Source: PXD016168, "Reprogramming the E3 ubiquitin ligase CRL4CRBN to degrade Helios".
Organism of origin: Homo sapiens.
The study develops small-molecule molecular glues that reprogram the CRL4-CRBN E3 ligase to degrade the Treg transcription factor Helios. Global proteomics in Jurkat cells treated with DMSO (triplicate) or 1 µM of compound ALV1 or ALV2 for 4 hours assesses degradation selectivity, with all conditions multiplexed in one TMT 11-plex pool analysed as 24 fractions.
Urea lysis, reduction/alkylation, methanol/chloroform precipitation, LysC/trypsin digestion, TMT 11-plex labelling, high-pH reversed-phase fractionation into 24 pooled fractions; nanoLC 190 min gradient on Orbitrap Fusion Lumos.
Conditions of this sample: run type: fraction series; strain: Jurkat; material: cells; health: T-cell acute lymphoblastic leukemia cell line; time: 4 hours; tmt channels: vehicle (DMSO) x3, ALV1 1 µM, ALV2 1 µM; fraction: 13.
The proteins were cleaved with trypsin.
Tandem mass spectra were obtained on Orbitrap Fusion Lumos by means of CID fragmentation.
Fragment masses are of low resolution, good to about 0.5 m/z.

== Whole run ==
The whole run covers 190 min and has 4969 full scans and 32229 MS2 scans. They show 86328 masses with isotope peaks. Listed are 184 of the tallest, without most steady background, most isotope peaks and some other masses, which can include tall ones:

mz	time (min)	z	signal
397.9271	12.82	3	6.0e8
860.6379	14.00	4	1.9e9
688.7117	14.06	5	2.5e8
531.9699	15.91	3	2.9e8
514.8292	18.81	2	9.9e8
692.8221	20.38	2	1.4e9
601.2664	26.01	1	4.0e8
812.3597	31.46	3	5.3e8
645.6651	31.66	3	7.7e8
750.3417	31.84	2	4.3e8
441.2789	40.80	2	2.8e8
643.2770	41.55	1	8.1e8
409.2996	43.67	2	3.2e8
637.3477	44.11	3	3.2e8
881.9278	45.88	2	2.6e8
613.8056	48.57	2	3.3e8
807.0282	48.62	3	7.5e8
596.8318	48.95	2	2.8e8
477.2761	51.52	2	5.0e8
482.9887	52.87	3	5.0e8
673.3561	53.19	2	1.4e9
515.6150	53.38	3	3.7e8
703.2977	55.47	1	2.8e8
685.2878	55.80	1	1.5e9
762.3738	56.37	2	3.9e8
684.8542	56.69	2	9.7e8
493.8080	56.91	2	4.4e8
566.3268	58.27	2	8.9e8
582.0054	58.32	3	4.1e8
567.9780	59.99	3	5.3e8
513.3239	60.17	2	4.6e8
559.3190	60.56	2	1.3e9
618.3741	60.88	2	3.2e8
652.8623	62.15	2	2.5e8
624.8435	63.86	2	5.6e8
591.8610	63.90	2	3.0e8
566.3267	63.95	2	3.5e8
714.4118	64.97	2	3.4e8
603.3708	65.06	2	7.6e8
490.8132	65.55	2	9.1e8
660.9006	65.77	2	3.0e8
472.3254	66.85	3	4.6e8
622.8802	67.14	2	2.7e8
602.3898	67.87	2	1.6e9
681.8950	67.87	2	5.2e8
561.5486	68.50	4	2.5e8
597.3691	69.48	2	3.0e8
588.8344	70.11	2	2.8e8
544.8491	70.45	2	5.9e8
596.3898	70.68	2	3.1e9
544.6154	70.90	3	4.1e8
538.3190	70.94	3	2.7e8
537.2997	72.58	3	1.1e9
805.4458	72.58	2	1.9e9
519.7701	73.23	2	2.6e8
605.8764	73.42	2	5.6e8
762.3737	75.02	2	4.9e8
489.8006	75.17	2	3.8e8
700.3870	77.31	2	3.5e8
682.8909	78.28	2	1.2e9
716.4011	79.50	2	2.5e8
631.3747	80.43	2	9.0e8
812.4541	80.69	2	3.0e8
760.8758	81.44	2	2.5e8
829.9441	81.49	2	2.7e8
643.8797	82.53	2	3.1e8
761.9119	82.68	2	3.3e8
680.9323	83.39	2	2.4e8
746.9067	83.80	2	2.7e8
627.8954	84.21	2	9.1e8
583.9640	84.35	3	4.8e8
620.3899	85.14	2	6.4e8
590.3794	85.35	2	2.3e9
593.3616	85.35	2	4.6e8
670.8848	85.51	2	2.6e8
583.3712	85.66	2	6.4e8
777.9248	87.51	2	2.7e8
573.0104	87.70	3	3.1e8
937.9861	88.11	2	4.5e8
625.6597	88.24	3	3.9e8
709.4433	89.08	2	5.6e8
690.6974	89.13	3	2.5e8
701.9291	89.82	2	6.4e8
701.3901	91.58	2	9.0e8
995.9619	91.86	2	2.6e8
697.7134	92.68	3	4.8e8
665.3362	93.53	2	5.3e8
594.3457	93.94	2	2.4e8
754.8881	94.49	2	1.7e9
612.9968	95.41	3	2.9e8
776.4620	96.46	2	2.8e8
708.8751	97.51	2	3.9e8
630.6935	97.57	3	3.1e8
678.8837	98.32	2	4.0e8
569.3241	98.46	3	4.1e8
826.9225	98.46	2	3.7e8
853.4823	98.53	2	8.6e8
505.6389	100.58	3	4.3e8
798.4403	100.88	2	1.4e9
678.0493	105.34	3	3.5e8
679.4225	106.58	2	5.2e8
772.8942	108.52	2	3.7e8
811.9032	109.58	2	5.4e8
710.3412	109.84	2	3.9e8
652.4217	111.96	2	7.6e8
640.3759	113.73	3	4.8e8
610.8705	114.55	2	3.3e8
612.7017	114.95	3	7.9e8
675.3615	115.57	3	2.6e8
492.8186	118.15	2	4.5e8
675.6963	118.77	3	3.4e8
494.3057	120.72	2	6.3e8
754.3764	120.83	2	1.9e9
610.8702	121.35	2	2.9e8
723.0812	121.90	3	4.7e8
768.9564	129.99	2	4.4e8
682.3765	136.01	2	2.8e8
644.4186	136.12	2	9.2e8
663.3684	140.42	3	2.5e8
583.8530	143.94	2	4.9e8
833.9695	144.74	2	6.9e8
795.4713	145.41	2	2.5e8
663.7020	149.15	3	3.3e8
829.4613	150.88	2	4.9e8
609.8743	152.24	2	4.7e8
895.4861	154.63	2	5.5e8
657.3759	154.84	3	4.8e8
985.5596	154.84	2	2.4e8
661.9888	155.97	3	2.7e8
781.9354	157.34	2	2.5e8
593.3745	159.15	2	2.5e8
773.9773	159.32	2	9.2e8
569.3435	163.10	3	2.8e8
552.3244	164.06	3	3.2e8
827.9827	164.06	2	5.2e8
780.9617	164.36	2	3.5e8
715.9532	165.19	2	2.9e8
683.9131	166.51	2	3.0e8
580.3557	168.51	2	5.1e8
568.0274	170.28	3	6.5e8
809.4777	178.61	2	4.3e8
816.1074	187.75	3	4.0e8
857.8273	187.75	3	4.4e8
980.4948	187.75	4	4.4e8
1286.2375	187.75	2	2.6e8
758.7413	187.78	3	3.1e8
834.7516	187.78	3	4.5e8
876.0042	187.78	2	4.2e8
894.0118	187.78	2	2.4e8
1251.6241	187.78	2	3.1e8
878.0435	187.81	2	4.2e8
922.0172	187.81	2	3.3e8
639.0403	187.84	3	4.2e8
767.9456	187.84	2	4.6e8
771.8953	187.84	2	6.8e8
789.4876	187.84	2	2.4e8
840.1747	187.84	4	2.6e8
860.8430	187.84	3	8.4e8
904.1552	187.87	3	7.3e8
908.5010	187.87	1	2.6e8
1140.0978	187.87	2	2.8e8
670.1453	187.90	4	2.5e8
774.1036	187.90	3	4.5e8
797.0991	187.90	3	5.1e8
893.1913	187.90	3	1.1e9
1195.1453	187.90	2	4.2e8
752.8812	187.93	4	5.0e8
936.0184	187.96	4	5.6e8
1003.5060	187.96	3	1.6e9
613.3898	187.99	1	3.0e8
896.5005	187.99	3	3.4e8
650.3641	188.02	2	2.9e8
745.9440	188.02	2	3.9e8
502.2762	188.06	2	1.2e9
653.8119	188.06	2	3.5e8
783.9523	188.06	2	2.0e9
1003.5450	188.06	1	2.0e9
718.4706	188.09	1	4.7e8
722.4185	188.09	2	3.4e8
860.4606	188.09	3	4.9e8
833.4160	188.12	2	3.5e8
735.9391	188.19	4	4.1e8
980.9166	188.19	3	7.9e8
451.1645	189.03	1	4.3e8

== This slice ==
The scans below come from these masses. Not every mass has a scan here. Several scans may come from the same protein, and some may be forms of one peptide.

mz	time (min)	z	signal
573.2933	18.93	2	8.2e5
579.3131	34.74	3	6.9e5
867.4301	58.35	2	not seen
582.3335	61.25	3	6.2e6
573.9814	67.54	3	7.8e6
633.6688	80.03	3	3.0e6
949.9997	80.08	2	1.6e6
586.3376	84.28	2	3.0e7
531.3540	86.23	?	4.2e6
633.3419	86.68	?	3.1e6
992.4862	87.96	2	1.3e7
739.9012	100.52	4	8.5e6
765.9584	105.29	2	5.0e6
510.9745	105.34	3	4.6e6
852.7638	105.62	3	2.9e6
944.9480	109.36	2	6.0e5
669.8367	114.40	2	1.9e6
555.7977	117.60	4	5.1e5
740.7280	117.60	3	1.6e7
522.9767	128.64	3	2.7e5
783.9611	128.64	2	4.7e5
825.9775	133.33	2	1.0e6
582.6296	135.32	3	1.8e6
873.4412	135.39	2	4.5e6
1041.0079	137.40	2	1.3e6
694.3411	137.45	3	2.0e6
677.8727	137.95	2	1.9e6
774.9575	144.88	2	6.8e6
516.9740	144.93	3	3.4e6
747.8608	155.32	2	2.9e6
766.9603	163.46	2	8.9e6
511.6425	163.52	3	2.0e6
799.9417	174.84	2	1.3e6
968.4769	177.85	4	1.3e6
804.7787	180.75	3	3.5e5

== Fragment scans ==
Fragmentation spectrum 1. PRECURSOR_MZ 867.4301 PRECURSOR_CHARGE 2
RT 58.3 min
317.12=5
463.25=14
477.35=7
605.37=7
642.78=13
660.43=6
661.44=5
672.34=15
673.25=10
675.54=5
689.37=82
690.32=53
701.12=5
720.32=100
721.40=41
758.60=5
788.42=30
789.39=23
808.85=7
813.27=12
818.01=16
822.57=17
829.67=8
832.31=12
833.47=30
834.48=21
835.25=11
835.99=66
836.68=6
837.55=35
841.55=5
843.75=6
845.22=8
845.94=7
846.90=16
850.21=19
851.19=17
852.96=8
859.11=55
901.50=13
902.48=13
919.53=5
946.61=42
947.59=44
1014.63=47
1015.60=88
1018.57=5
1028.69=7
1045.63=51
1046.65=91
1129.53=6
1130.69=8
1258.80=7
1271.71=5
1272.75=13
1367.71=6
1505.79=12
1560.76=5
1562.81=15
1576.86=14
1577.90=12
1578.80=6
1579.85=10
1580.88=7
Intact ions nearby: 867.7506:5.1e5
Fragment assignments:
y3: 463.25
b2: 477.35
b3: 605.37
y5-NH3: 672.34
y5: 689.37
b4: 720.32
b4 isotope: 721.40
y6: 788.42
b5: 833.47
b5 isotope: 834.48
y7: 901.50
b6: 946.61
y8: 1014.63
b7-NH3: 1028.69
b7: 1045.63
y9: 1129.53
b9: 1271.71
Call: [+229.1629]-SC[+57.0215]QDLIVPEQC[+57.0215]R
How sure: 99%
Protein: Protein cramped-like (CRAMP1, Q96RY5)

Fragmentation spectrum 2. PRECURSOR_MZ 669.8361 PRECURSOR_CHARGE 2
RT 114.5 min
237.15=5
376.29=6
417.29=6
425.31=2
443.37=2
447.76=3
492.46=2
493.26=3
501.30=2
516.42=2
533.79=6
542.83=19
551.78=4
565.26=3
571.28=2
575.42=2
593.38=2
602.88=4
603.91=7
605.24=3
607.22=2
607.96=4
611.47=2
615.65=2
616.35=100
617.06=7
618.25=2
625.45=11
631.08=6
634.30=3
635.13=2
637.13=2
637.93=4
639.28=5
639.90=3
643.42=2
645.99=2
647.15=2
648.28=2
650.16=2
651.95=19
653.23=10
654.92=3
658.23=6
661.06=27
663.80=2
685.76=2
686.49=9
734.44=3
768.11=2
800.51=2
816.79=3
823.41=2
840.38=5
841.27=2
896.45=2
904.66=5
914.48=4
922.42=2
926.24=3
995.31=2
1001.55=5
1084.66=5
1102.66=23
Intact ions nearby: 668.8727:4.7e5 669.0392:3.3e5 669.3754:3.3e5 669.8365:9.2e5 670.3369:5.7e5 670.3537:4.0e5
Fragment assignments:
y2: 237.15
b2: 443.37
y6: 653.23
parent-H2O++: 661.06
b4: 686.49
b5: 800.51
b6: 914.48
b7: 1001.55
b8-H2O: 1084.66
b8: 1102.66
Call: [+229.1629]-NVGWNNSTFA
How sure: 99%
Protein: Macrophage migration inhibitory factor (MIF, P14174)

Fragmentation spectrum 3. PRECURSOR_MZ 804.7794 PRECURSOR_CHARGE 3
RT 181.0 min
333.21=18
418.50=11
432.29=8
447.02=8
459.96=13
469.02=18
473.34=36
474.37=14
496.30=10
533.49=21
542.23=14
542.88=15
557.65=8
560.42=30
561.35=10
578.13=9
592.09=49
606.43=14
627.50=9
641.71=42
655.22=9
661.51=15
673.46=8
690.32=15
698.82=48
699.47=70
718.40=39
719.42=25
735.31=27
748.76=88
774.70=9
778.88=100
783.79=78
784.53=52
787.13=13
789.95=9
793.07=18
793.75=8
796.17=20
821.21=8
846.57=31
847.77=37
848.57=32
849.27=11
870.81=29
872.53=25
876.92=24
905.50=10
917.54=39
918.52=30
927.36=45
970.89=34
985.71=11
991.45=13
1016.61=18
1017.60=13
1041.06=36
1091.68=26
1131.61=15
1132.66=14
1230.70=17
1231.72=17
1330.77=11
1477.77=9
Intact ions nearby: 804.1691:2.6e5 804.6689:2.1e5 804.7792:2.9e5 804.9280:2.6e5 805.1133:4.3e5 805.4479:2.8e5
Fragment assignments:
y3: 333.21
b6++: 418.50
y4: 432.29
b7++: 469.02
y5: 560.42
y5 isotope: 561.35
b9++: 592.09
b4: 627.50
b10++: 641.71
y6: 661.51
b11++: 698.82
y7: 718.40
b12++: 748.76
b13++: 783.79
y8: 846.57
b14++: 847.77
b15++: 876.92
y9: 917.54
b16++: 927.36
y10: 1016.61
y10 isotope: 1017.60
b18++: 1041.06
y11: 1131.61
y12: 1230.70
y12 isotope: 1231.72
Call: [+229.1629]-IANVAHTFVVDVAQGTQVTGR
How sure: 99%
Protein: Proliferation-associated protein 2G4 (PA2G4, Q9UQ80)

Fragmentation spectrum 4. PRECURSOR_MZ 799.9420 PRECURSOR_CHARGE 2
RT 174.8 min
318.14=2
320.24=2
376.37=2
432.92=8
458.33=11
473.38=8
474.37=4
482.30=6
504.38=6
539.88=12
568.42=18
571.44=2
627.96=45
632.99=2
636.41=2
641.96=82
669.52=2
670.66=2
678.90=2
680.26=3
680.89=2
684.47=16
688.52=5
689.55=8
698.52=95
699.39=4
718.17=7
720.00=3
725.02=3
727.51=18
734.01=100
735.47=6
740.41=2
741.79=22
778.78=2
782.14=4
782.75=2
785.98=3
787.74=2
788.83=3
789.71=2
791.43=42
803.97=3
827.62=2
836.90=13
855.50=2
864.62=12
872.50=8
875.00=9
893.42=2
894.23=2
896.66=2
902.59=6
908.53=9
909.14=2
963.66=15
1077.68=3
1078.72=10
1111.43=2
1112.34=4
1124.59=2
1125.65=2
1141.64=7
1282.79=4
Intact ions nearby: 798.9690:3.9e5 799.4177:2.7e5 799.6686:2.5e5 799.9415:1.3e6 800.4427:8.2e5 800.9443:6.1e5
Fragment assignments:
b6++: 432.92
b2: 458.33
b7-H2O++: 473.38
y5-NH3: 504.38
b8++: 539.88
b9++: 568.42
b3: 571.44
y6: 636.41
b10++: 641.96
b11++: 698.52
b5: 727.51
b12++: 734.01
y7: 735.47
parent-H2O++: 791.43
y8-NH3: 855.50
b6: 864.62
y8: 872.50
b7: 963.66
b8: 1078.72
y11: 1141.64
b10: 1282.79
Call: [+229.1629]-IDLGVHVDGFIAN
How sure: 99%
Protein: Proliferation-associated protein 2G4 (PA2G4, Q9UQ80)

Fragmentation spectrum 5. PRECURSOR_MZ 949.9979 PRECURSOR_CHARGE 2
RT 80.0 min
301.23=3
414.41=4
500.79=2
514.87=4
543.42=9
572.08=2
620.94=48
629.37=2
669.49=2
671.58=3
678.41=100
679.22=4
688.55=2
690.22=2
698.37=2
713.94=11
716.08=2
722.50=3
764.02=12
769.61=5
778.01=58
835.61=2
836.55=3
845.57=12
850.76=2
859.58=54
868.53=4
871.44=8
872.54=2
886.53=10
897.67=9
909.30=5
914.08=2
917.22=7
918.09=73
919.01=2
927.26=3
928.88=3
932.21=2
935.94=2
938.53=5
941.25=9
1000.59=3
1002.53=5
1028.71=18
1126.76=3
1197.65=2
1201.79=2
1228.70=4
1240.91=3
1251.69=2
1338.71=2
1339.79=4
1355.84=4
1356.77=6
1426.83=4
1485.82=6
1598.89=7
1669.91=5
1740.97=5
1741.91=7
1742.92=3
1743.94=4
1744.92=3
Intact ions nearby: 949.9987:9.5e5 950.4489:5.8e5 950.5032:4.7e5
Fragment assignments:
b1: 301.23
b2: 414.41
b3: 543.42
b7++: 620.94
b4: 671.58
b8++ or y9++: 678.41
b9++: 713.94
b10++: 778.01
b11++: 859.58
y7: 871.44
y7 isotope: 872.54
parent-H2O++: 941.25
b5: 1028.71
y8: 1228.70
b7: 1240.91
y9-H2O: 1338.71
y9-NH3: 1339.79
b8: 1355.84
y9: 1356.77
b9: 1426.83
y10: 1485.82
y11: 1598.89
Call: [+229.1629]-ALEQK[+229.1629]PDDAQYY
How sure: 99%
Protein: Protein SGT1 homolog (SUGT1, Q9Y2Z0)

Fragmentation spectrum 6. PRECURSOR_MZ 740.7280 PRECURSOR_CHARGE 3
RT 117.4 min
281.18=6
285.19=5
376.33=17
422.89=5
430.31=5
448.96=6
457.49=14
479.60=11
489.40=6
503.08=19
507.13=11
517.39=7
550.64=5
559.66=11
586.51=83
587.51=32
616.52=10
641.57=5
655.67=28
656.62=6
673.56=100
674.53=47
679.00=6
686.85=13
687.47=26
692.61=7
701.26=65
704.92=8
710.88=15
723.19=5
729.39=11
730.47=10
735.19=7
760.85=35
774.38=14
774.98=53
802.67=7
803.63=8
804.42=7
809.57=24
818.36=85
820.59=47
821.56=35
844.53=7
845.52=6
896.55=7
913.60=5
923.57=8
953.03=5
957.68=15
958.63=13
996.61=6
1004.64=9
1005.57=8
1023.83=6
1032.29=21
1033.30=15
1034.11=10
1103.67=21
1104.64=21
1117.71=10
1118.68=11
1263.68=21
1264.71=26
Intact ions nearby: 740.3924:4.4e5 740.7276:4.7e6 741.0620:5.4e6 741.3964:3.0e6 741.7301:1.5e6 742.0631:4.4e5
Fragment assignments:
y1: 376.33
b2: 430.31
y6++: 479.60
b7++: 503.08
b3: 517.39
y7++: 559.66
y3: 586.51
y3 isotope: 587.51
b4: 616.52
y4: 673.56
y4 isotope: 674.53
b10++: 701.26
b11++: 774.38
y5-H2O: 802.67
b12++: 818.36
y5: 820.59
b6: 844.53
y6: 957.68
b7: 1004.64
b8: 1103.67
y7: 1117.71
b9: 1263.68
Call: [+229.1629]-SISVNNC[+57.0215]VC[+57.0215]HFSPLK[+229.1629]
How sure: 99%
Protein: Proliferation-associated protein 2G4 (PA2G4, Q9UQ80)

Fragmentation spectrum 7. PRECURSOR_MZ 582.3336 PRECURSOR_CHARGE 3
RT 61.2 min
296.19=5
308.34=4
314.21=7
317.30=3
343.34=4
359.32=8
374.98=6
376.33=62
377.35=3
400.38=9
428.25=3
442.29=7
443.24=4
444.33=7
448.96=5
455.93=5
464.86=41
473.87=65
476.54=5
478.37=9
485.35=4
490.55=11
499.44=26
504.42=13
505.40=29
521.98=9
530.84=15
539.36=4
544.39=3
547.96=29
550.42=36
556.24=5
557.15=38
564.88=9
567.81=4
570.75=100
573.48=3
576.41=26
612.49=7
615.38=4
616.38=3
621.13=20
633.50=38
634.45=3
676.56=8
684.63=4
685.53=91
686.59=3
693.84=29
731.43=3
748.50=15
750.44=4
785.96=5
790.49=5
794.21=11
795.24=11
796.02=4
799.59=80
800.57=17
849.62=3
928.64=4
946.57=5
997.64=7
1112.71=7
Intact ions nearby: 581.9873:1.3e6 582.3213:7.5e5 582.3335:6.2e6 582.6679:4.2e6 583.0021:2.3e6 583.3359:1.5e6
Fragment assignments:
y3++: 317.30
y1-NH3: 359.32
y1: 376.33
y1 isotope: 377.35
b5++: 400.38
b2: 444.33
b6++: 448.96
y6-H2O++: 464.86
y6++: 473.87
b7-H2O++: 490.55
b7++: 499.44
y2: 505.40
y7-H2O++: 521.98
y7++: 530.84
b8-H2O++: 547.96
b8++: 557.15
parent-H2O+++: 576.41
b9++: 621.13
y3: 633.50
y3 isotope: 634.45
b10-H2O++: 676.56
b4 or b10++: 685.53
y4-NH3: 731.43
y4: 748.50
b5: 799.59
b5 isotope: 800.57
y5: 849.62
y6: 946.57
b7: 997.64
b8: 1112.71
Call: [+229.1629]-TIIQNPTDQQ[+0.9840]K[+229.1629]
How sure: 65%
Other candidates: [+229.1629]-TIIQNPTDQ[+0.9840]QK[+229.1629] - 30%
These differ only in where the modification sits.
Protein: Proliferation-associated protein 2G4 (PA2G4, Q9UQ80)

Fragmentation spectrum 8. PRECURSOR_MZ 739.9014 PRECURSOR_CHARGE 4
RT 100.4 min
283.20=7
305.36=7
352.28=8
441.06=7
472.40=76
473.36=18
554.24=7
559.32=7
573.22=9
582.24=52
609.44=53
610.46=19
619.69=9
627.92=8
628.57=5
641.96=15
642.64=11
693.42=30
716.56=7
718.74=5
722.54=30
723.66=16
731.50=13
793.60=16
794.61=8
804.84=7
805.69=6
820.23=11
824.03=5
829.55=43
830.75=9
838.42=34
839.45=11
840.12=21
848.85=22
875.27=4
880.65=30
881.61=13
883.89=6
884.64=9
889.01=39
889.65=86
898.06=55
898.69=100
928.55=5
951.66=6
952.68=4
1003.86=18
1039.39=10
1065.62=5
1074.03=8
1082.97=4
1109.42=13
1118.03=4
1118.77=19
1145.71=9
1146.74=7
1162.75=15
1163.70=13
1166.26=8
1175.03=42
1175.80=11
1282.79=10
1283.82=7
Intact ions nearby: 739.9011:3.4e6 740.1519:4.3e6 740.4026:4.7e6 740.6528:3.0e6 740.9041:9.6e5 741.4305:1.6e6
Fragment assignments:
y5++: 305.36
y8++: 441.06
y4: 472.40
y4 isotope: 473.36
y11++: 582.24
y5: 609.44
y5 isotope: 610.46
b10++: 641.96
y14-H2O++: 716.56
y6: 722.54
y6 isotope: 723.66
y7: 793.60
y7 isotope: 794.61
y16++: 838.42
b14++: 848.85
y8: 880.65
y8 isotope: 881.61
b15-H2O++: 889.01
b15++: 898.06
y9: 951.66
y9 isotope: 952.68
b17++: 1003.86
b18++: 1039.39
y10: 1065.62
b20-H2O++: 1109.42
b20++: 1118.03
b9: 1145.71
b9 isotope: 1146.74
y11: 1162.75
y11 isotope: 1163.70
b21++: 1175.03
b10: 1282.79
b10 isotope: 1283.82
Call: [+229.1629]-TVLSSSLNNHPQTSVPNASALHPSLR
How sure: 99%
Protein: CREB-regulated transcription coactivator 3 (CRTC3, Q6UUV7)

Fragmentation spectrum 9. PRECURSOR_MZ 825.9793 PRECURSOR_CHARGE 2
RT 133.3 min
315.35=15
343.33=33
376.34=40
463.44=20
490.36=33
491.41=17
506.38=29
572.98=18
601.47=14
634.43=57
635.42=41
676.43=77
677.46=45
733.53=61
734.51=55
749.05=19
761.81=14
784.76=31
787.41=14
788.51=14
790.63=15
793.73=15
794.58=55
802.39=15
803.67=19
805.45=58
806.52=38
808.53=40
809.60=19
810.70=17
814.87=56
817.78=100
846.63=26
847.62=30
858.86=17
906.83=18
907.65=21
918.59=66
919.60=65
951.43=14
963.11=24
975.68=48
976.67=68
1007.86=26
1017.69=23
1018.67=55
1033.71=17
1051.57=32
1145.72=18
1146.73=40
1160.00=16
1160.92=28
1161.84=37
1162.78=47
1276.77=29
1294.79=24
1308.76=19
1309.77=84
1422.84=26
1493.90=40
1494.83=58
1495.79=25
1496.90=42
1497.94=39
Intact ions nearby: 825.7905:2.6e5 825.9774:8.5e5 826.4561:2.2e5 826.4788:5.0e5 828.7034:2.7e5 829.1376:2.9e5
Fragment assignments:
a1: 315.35
b1: 343.33
y1: 376.34
y2: 490.36
b2: 506.38
y3-H2O: 601.47
b3: 634.43
y4: 676.43
y4 isotope: 677.46
b4: 733.53
y5-H2O: 787.41
y5-NH3: 788.51
y5: 805.45
y5 isotope: 806.52
b5: 846.63
y6: 918.59
b6: 975.68
y7: 1017.69
y8: 1145.72
y9: 1308.76
Call: [+229.1629]-LYQVLEGENK[+229.1629]
How sure: 99%
Protein: HAUS augmin-like complex subunit 3 (HAUS3, Q68CZ6)

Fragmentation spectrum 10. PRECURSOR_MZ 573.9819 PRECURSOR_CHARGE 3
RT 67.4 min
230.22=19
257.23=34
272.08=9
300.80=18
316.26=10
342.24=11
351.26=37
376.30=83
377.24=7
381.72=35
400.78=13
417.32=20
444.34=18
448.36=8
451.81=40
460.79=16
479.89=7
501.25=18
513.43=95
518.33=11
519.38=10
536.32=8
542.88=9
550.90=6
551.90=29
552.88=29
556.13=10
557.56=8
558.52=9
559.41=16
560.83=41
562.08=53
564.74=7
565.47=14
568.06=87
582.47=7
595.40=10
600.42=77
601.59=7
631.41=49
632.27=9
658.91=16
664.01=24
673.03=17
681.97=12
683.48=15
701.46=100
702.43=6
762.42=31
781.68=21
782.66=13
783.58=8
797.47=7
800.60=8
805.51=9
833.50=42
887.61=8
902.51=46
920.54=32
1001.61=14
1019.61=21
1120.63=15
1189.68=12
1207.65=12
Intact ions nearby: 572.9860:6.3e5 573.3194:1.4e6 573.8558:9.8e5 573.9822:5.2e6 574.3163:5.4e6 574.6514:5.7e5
Fragment assignments:
y2++: 257.23
y3++: 300.80
b3++: 316.26
y4++: 351.26
y1: 376.30
y1 isotope: 377.24
b4++: 381.72
y5++: 400.78
b5++: 417.32
y6++ or y10+++: 444.34
b6-H2O++: 451.81
b6++: 460.79
y7++: 479.89
b2-NH3 or b7-H2O++: 501.25
y2: 513.43
b2: 518.33
y8-H2O++: 536.32
b8-H2O++: 551.90
b8++: 560.83
parent-H2O+++: 568.06
y3-H2O: 582.47
b9-H2O++: 595.40
y3: 600.42
y3 isotope: 601.59
b3: 631.41
b3 isotope: 632.27
b10-H2O++: 664.01
b10++: 673.03
y4-H2O: 683.48
y4: 701.46
y4 isotope: 702.43
b4: 762.42
y5: 800.60
b5: 833.50
y6: 887.61
b6-H2O: 902.51
b6: 920.54
b7-H2O: 1001.61
b7: 1019.61
b8: 1120.63
b9-H2O: 1189.68
b9: 1207.65
Call: [+229.1629]-C[+57.0215]QLMASVTSHK[+229.1629]
How sure: 99%
Protein: HAUS augmin-like complex subunit 3 (HAUS3, Q68CZ6)

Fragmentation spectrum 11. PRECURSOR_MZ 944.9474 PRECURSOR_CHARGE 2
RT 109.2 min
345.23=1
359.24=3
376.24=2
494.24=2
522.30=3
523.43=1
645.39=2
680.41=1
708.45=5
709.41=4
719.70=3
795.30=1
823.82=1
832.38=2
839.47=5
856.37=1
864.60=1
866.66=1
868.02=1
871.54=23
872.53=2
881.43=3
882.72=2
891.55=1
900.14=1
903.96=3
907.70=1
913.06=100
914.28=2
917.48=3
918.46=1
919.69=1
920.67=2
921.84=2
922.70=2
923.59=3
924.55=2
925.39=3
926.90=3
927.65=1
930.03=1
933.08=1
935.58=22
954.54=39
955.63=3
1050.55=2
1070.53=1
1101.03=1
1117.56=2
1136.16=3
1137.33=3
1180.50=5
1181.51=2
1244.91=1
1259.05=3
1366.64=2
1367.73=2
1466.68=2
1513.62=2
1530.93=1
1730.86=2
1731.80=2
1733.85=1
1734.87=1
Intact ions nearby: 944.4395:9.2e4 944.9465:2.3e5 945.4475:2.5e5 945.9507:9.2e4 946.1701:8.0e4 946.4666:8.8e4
Fragment assignments:
b1: 359.24
b2: 522.30
b3: 708.45
y4: 709.41
b4: 839.47
y6-H2O: 917.48
y6: 935.58
b5: 954.54
b5 isotope: 955.63
y7: 1050.55
b7: 1180.50
b9: 1366.64
y9: 1367.73
Call: [+229.1629]-EYWMDPEGEM[+15.9949]K[+229.1629]
How sure: 99%
Protein: Activated RNA polymerase II transcriptional coactivator p15 (SUB1, P53999)

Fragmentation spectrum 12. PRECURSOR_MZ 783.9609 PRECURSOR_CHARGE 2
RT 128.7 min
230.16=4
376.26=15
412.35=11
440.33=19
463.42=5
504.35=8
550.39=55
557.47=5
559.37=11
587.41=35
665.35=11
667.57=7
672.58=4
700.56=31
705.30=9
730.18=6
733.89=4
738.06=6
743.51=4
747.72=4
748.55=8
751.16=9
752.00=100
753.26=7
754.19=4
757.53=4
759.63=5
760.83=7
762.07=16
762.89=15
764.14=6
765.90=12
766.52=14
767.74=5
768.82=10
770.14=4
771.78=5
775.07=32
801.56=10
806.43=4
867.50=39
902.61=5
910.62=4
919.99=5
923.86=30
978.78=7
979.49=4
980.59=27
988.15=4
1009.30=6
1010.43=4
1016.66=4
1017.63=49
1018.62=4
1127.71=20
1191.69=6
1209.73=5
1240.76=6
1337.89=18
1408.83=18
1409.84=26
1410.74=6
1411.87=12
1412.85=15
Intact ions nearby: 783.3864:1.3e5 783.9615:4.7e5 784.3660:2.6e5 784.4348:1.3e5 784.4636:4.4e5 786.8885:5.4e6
Fragment assignments:
y1: 376.26
a2: 412.35
b2: 440.33
y2: 463.42
y3: 550.39
a3: 559.37
b3: 587.41
y4: 665.35
a4: 672.58
b4: 700.56
y5: 766.52
parent-H2O++: 775.07
b5: 801.56
y6: 867.50
b6: 902.61
y7: 980.59
b7: 1017.63
b7 isotope: 1018.62
y8: 1127.71
b9: 1191.69
y9: 1240.76
Call: [+229.1629]-PLFITTDSSK[+229.1629]
How sure: 99%
Protein: Lysine-specific demethylase 3B (KDM3B, Q7LBC6)

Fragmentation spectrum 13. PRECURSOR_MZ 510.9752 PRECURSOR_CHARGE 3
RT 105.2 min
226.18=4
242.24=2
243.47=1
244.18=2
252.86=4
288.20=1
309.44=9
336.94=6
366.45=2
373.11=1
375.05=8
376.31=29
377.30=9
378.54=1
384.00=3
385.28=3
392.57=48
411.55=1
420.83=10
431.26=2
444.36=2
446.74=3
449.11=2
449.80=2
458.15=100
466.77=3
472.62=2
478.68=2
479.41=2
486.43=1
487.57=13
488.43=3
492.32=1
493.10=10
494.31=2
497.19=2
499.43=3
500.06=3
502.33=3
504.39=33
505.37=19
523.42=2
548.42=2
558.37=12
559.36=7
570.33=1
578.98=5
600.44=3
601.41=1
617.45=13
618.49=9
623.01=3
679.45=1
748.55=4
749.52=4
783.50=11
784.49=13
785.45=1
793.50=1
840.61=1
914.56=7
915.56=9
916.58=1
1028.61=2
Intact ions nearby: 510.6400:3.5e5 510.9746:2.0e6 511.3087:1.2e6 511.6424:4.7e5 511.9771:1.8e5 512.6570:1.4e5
Fragment assignments:
y2++: 252.86
y3++: 309.44
y4++: 375.05
y1: 376.31
y1 isotope: 377.30
b5++: 392.57
b6++: 458.15
y6++: 487.57
y2: 504.39
b3: 558.37
y3-NH3: 600.44
y3-NH3 isotope: 601.41
y3: 617.45
y4: 748.55
b5: 783.50
b6: 914.56
Call: [+229.1629]-TLNPQMLQK[+229.1629]
How sure: 99%
Protein: Protein SDA1 homolog (SDAD1, Q9NVU7)

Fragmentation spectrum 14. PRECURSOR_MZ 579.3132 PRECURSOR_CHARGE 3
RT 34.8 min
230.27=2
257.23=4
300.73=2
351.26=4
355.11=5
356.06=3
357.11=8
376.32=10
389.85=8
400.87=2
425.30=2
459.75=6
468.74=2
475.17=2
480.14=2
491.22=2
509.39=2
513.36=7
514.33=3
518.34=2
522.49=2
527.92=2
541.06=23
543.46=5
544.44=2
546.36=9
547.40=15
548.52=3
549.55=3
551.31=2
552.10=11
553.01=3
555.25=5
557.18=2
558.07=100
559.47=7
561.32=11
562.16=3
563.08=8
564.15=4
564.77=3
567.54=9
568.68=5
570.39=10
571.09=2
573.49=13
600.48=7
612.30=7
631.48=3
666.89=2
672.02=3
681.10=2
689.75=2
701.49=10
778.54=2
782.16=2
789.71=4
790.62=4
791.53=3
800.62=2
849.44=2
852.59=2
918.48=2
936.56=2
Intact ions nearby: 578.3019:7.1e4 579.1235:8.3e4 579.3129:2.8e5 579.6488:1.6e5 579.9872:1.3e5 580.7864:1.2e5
Against scan 10, the neutral mass is about 15.99 Da heavier. Shared peaks include that scan's b2, b3, y1, y2, y2++, y3, y4 and y4++. Moved by the same mass, divided by the ion's charge: that scan's b4 to 778.54, b4++ to 389.85, b5 to 849.44, b5++ to 425.30, b6++ to 468.74.
Fragment assignments:
y2++: 257.23
y4++: 351.26
y1: 376.32
b4++: 389.85
b5++: 425.30
b6-H2O++: 459.75
b6++: 468.74
y2: 513.36
y2 isotope: 514.33
b2: 518.34
parent-H2O+++: 573.49
y3: 600.48
b9++: 612.30
b3: 631.48
y4: 701.49
b4: 778.54
b5: 849.44
Call: [+229.1629]-C[+57.0215]QLM[+15.9949]ASVTSHK[+229.1629]
How sure: 99%
Protein: HAUS augmin-like complex subunit 3 (HAUS3, Q68CZ6)

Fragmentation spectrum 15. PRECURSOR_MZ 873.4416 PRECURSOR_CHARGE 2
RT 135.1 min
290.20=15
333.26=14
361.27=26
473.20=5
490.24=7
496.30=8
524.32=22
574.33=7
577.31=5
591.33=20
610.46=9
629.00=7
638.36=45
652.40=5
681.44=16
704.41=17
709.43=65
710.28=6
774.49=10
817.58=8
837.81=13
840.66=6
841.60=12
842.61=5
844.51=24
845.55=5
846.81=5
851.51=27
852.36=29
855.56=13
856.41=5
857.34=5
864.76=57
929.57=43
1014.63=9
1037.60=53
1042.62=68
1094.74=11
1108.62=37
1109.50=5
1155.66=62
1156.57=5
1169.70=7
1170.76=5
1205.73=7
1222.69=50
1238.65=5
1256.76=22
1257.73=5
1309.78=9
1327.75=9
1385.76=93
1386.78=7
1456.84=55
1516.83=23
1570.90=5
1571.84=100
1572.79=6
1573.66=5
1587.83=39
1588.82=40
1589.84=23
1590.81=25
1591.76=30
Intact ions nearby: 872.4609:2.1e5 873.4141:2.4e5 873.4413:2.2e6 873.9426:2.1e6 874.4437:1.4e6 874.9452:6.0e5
Fragment assignments:
y2: 290.20
a1: 333.26
b1: 361.27
y4-NH3: 473.20
y4: 490.24
a2: 496.30
b2: 524.32
y5-NH3: 574.33
y5: 591.33
a3: 610.46
b3: 638.36
a4: 681.44
y6: 704.41
b4: 709.43
b4 isotope: 710.28
y7: 817.58
a5: 844.51
b5-NH3: 855.56
b5-NH3 isotope: 856.41
parent-H2O++: 864.76
b6: 929.57
a7: 1014.63
y9: 1037.60
b7: 1042.62
y10: 1108.62
y10 isotope: 1109.50
b8: 1155.66
b8 isotope: 1156.57
y11-NH3: 1205.73
y11: 1222.69
b9-H2O: 1238.65
b9: 1256.76
b9 isotope: 1257.73
b10-H2O: 1309.78
b10: 1327.75
y12: 1385.76
y12 isotope: 1386.78
b11: 1456.84
b12: 1571.84
b12 isotope: 1572.79
Call: [+229.1629]-MYNAYGLITAEDR
How sure: 99%
Protein: Lysine-specific demethylase 3B (KDM3B, Q7LBC6)

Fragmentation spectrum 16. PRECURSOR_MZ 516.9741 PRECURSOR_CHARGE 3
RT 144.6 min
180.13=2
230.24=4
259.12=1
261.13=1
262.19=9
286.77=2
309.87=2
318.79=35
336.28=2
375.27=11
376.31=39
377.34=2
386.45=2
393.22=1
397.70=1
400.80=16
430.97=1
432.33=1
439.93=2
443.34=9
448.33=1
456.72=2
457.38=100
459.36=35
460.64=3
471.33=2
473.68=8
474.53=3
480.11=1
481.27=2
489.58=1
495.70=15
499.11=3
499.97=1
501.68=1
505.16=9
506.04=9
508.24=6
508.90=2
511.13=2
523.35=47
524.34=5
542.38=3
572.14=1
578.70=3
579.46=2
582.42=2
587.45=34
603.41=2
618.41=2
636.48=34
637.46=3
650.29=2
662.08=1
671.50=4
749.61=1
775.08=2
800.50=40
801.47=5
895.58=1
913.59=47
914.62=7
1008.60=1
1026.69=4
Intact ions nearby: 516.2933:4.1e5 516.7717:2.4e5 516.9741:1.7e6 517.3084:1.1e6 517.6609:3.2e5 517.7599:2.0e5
Fragment assignments:
y2++: 262.19
y3++: 318.79
y4++: 375.27
y1: 376.31
y1 isotope: 377.34
b5++: 400.80
y5++: 439.93
a2: 443.34
b6++: 457.38
y6-H2O++ or y6-NH3++: 495.70
parent-H2O+++: 511.13
y2: 523.35
b3: 542.38
b8++: 587.45
y3: 636.48
y3 isotope: 637.46
b4: 671.50
b5: 800.50
b5 isotope: 801.47
b6: 913.59
b6 isotope: 914.62
b7: 1026.69
Call: [+229.1629]-QLAEEILM[+15.9949]K[+229.1629]
How sure: 99%
Protein: GRB2-related adapter protein (GRAP, Q13588) (or a close relative)

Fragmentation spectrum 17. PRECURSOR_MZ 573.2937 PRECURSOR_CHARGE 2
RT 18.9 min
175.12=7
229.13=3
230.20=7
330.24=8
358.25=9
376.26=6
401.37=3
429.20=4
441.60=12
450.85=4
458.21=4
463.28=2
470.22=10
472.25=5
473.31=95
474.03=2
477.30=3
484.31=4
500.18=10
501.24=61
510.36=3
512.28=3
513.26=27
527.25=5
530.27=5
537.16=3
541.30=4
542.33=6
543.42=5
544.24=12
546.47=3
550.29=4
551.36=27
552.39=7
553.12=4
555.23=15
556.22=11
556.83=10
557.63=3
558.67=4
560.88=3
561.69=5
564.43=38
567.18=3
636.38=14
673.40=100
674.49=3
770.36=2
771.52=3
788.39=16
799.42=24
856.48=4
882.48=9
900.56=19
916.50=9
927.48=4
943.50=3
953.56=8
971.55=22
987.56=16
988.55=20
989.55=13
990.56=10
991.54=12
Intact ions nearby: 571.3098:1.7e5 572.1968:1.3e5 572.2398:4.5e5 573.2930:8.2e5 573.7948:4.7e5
Fragment assignments:
y1: 175.12
y2-NH3: 229.13
b1: 358.25
b2: 473.31
y4: 510.36
parent-H2O++: 564.43
b3: 636.38
y5: 673.40
y5 isotope: 674.49
y6-H2O: 770.36
y6: 788.39
b4: 799.42
b5-H2O: 882.48
b5: 900.56
a6: 943.50
b6-H2O: 953.56
b6: 971.55
Call: [+229.1629]-QDYYTAR
How sure: 99%
Protein: HAUS augmin-like complex subunit 3 (HAUS3, Q68CZ6)

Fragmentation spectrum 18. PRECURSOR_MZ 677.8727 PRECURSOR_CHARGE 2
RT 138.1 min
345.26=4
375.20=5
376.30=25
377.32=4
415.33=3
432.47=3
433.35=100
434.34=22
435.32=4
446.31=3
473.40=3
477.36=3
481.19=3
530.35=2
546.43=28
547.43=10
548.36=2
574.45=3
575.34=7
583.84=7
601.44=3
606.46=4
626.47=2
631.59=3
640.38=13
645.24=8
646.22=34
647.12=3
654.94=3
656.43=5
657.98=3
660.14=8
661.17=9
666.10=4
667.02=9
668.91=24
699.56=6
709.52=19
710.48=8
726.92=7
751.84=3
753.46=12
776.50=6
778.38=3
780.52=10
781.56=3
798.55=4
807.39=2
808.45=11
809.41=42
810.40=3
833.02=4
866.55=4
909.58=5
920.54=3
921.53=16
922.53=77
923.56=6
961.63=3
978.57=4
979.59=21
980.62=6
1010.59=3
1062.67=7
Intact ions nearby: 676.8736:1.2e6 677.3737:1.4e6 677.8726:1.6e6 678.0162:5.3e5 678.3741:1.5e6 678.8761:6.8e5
Fragment assignments:
y3: 345.26
b3-H2O: 376.30
b3-H2O isotope: 377.32
b5: 656.43
parent-H2O++: 668.91
y6: 699.56
y7-H2O: 780.52
y7: 798.55
y8: 961.63
b8: 1010.59
y9: 1062.67
Call: YETYVQLLVAR
How sure: 50%
Protein: PH and SEC7 domain-containing protein 4 (PSD4, Q8NDX1), if the peptide is right

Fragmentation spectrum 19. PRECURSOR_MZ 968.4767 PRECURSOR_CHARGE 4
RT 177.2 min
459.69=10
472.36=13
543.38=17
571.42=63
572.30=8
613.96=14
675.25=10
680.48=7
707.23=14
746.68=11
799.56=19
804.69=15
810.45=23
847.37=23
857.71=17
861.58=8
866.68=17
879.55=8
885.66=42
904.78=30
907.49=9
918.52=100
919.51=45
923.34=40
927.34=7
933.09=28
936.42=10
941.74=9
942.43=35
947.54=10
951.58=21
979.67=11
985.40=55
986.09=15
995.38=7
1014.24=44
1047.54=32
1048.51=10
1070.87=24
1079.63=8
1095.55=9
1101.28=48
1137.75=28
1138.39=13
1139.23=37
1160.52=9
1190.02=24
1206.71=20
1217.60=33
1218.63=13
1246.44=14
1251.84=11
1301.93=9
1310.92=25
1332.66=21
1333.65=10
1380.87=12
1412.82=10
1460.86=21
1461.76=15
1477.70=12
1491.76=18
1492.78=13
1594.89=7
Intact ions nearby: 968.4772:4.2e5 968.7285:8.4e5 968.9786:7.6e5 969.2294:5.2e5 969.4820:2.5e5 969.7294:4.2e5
Fragment assignments:
b2: 472.36
a3: 543.38
b3: 571.42
b3 isotope: 572.30
y13++: 799.56
b20+++: 804.69
b21+++: 847.37
b14++: 866.68
b22+++: 885.66
b23+++: 904.78
y23+++: 907.49
y7: 918.52
y7 isotope: 919.51
b15++: 923.34
b6 or b16++: 951.58
y16++ or b25+++: 985.40
b17++: 995.38
y17++: 1014.24
y8: 1047.54
y8 isotope: 1048.51
b8: 1095.55
y29+++: 1101.28
b19++: 1137.75
y19++: 1139.23
y9: 1160.52
y20++: 1190.02
y10: 1217.60
y10 isotope: 1218.63
y21++: 1246.44
b10: 1251.84
y22++: 1310.92
y11: 1332.66
y11 isotope: 1333.65
b11: 1380.87
b24++: 1412.82
y26++: 1460.86
b25++: 1477.70
b13: 1594.89
Call: [+229.1629]-QNVPPWGSGVELTHLGSWVHQDGLEPC[+57.0215]QEQTR
How sure: 99%
Protein: PH and SEC7 domain-containing protein 4 (PSD4, Q8NDX1)

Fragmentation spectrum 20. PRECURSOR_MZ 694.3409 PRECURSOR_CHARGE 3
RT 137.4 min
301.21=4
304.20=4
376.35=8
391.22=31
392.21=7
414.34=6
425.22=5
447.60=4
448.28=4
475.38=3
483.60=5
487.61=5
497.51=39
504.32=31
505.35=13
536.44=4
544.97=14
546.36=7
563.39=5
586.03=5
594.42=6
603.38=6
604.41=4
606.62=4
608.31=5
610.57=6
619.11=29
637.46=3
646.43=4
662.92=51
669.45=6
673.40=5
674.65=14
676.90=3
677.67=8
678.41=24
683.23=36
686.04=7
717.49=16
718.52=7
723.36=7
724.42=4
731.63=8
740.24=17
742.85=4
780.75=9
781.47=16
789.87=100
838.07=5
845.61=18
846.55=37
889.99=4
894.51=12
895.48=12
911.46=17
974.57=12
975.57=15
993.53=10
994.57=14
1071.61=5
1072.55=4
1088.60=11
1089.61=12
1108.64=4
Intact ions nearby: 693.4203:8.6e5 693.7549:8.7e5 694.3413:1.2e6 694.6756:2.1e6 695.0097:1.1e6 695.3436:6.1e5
Fragment assignments:
y2: 304.20
y3: 391.22
y3 isotope: 392.21
b6++: 497.51
y4: 504.32
y4 isotope: 505.35
y9++: 544.97
b2: 563.39
y10++: 594.42
y5: 603.38
b8++: 619.11
b9++: 683.23
y6: 717.49
y6 isotope: 718.52
b3: 723.36
b3 isotope: 724.42
b10++: 740.24
b11++: 789.87
y7: 845.61
b5: 894.51
y8: 974.57
b6-H2O: 975.57
b6: 993.53
y9-NH3: 1071.61
y9: 1088.60
b7-H2O: 1089.61
Call: [+229.1629]-WFC[+57.0215]GNVNEQNVLSER
How sure: 99%
Protein: HAUS augmin-like complex subunit 3 (HAUS3, Q68CZ6)

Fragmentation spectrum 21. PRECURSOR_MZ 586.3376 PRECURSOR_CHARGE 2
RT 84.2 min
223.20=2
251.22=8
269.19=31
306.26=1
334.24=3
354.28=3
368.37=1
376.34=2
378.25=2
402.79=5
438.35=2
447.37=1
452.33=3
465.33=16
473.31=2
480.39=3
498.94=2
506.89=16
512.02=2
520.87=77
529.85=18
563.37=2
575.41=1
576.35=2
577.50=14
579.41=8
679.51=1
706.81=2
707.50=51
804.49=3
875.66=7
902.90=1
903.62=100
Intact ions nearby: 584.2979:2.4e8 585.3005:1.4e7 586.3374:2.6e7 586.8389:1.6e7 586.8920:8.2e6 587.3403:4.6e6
Fragment assignments:
y2-H2O: 251.22
y2: 269.19
a2: 452.33
y4: 465.33
b2: 480.39
b7++: 520.87
parent-H2O++: 577.50
b3: 579.41
b4: 707.50
b5: 804.49
a6: 875.66
b6: 903.62
Call: [+229.1629]-SYVQPVHL
How sure: 99%
Protein: GRB2-related adapter protein (GRAP, Q13588)

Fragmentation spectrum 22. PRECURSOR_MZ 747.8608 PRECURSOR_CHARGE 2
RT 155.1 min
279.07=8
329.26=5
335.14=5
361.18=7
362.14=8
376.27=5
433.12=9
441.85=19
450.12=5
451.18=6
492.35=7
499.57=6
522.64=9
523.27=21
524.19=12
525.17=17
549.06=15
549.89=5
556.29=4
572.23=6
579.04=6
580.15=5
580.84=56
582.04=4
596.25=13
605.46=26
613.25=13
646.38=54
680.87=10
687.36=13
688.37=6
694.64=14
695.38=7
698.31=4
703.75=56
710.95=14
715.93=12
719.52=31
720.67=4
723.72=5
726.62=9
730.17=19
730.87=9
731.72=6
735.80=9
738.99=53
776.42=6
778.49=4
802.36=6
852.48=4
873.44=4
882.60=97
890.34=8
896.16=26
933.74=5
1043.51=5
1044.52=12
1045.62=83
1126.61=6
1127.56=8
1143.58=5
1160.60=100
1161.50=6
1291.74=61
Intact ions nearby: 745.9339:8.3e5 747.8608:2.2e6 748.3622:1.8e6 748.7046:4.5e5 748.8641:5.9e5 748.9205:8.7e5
Fragment assignments:
b1: 329.26
y3: 335.14
y4-NH3: 433.12
y4: 450.12
b2: 492.35
y5-NH3: 596.25
b3: 605.46
y5: 613.25
b4: 719.52
b4 isotope: 720.67
parent-H2O++: 738.99
y6: 776.42
y7-NH3: 873.44
b5: 882.60
y7: 890.34
b6: 1045.62
b7-NH3: 1143.58
b7: 1160.60
b7 isotope: 1161.50
b8: 1291.74
Call: [+229.1629]-VYINYYDMNA
How sure: 99%
Protein: Macrophage migration inhibitory factor (MIF, P14174)

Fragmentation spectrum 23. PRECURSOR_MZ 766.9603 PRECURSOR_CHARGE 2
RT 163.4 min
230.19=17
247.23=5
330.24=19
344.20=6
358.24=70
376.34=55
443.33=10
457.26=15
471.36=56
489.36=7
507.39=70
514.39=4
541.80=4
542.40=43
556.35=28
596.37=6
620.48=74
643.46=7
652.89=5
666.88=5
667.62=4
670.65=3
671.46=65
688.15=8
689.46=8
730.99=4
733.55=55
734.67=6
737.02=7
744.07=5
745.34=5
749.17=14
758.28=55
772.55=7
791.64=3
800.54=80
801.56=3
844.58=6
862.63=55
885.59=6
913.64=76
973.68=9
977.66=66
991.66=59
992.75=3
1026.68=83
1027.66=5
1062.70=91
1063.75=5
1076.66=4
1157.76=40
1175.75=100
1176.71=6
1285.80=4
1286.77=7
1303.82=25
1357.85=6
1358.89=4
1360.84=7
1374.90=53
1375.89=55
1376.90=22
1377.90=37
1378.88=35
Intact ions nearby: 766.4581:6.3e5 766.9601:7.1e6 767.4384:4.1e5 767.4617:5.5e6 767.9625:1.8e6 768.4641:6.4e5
Against scan 16, this peptide measures about 15.99 Da lighter. Shared peaks include that scan's b3, b4, b5, b6, b7 and y1. Moved by the same mass: scan 16's y2 to 507.39, y3 to 620.48.
Fragment assignments:
a1: 330.24
b1: 358.24
y1: 376.34
a2: 443.33
b2: 471.36
y2-H2O: 489.36
y2: 507.39
a3: 514.39
b3: 542.40
y3: 620.48
a4: 643.46
b4: 671.46
y4: 733.55
y4 isotope: 734.67
parent-H2O++: 758.28
a5: 772.55
b5: 800.54
b5 isotope: 801.56
y5-H2O: 844.58
y5: 862.63
a6: 885.59
b6: 913.64
y6-H2O: 973.68
y6: 991.66
y6 isotope: 992.75
b7: 1026.68
b7 isotope: 1027.66
y7: 1062.70
y7 isotope: 1063.75
b8: 1157.76
y8: 1175.75
y8 isotope: 1176.71
Call: [+229.1629]-QLAEEILMK[+229.1629]
How sure: 99%
Protein: GRB2-related adapter protein (GRAP, Q13588) (or a close relative)

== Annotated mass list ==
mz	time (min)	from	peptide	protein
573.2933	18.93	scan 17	[+229.1629]-QDYYTAR	HAUS3
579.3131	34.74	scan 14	[+229.1629]-C[+57.0215]QLM[+15.9949]ASVTSHK[+229.1629]	HAUS3
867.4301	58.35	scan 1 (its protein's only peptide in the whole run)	[+229.1629]-SC[+57.0215]QDLIVPEQC[+57.0215]R	CRAMP1 (rests on one peptide)
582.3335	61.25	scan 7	[+229.1629]-TIIQNPTDQQ[+0.9840]K[+229.1629] (site uncertain)	PA2G4
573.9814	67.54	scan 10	[+229.1629]-C[+57.0215]QLMASVTSHK[+229.1629]	HAUS3
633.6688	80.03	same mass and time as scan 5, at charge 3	[+229.1629]-ALEQK[+229.1629]PDDAQYY	SUGT1
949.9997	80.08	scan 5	[+229.1629]-ALEQK[+229.1629]PDDAQYY	SUGT1
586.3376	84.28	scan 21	[+229.1629]-SYVQPVHL	GRAP
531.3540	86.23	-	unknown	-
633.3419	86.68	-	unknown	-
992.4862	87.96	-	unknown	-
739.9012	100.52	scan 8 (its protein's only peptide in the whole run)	[+229.1629]-TVLSSSLNNHPQTSVPNASALHPSLR	CRTC3 (rests on one peptide)
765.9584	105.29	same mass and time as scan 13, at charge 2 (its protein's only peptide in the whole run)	[+229.1629]-TLNPQMLQK[+229.1629]	SDAD1 (rests on one peptide)
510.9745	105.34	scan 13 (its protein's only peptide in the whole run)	[+229.1629]-TLNPQMLQK[+229.1629]	SDAD1 (rests on one peptide)
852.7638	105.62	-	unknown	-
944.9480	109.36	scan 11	[+229.1629]-EYWMDPEGEM[+15.9949]K[+229.1629]	SUB1
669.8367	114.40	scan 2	[+229.1629]-NVGWNNSTFA	MIF
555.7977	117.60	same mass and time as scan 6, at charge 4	[+229.1629]-SISVNNC[+57.0215]VC[+57.0215]HFSPLK[+229.1629]	PA2G4
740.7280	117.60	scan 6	[+229.1629]-SISVNNC[+57.0215]VC[+57.0215]HFSPLK[+229.1629]	PA2G4
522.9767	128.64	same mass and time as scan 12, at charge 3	[+229.1629]-PLFITTDSSK[+229.1629]	KDM3B
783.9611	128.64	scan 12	[+229.1629]-PLFITTDSSK[+229.1629]	KDM3B
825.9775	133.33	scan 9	[+229.1629]-LYQVLEGENK[+229.1629]	HAUS3
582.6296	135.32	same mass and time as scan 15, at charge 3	[+229.1629]-MYNAYGLITAEDR	KDM3B
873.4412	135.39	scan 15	[+229.1629]-MYNAYGLITAEDR	KDM3B
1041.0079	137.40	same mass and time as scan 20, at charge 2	[+229.1629]-WFC[+57.0215]GNVNEQNVLSER	HAUS3
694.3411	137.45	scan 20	[+229.1629]-WFC[+57.0215]GNVNEQNVLSER	HAUS3
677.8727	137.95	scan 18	YETYVQLLVAR (uncertain)	PSD4, if the peptide is right
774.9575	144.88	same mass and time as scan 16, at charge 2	[+229.1629]-QLAEEILM[+15.9949]K[+229.1629]	GRAP (or a close relative)
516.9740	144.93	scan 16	[+229.1629]-QLAEEILM[+15.9949]K[+229.1629]	GRAP (or a close relative)
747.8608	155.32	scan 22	[+229.1629]-VYINYYDMNA	MIF
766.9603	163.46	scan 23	[+229.1629]-QLAEEILMK[+229.1629]	GRAP (or a close relative)
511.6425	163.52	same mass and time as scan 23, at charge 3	[+229.1629]-QLAEEILMK[+229.1629]	GRAP (or a close relative)
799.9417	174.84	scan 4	[+229.1629]-IDLGVHVDGFIAN	PA2G4
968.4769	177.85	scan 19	[+229.1629]-QNVPPWGSGVELTHLGSWVHQDGLEPC[+57.0215]QEQTR	PSD4
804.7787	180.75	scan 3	[+229.1629]-IANVAHTFVVDVAQGTQVTGR	PA2G4

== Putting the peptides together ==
- Scans 2 and 22: 2 peptides of Macrophage migration inhibitory factor (MIF, P14174). These scans cover residues 95-104 and 106-115 of its 115 residues.
- Scans 3, 4, 6 and 7: 4 peptides of Proliferation-associated protein 2G4 (PA2G4, Q9UQ80). These scans cover residues 79-93, 108-138 and 200-210 of its 394 residues.
- Scans 9, 10, 14, 17 and 20: 4 peptides of HAUS augmin-like complex subunit 3 (HAUS3, Q68CZ6). These scans cover residues 42-56, 123-133, 363-369 and 451-460 of its 603 residues.
- Scans 12 and 15: 2 peptides of Lysine-specific demethylase 3B (KDM3B, Q7LBC6). These scans cover residues 691-700 and 1540-1552 of its 1761 residues.
- Scans 16, 21 and 23: 2 peptides of GRB2-related adapter protein (GRAP, Q13588). These scans cover residues 68-76 and 210-217 of its 217 residues. 1 of the peptides could also come from a close relative.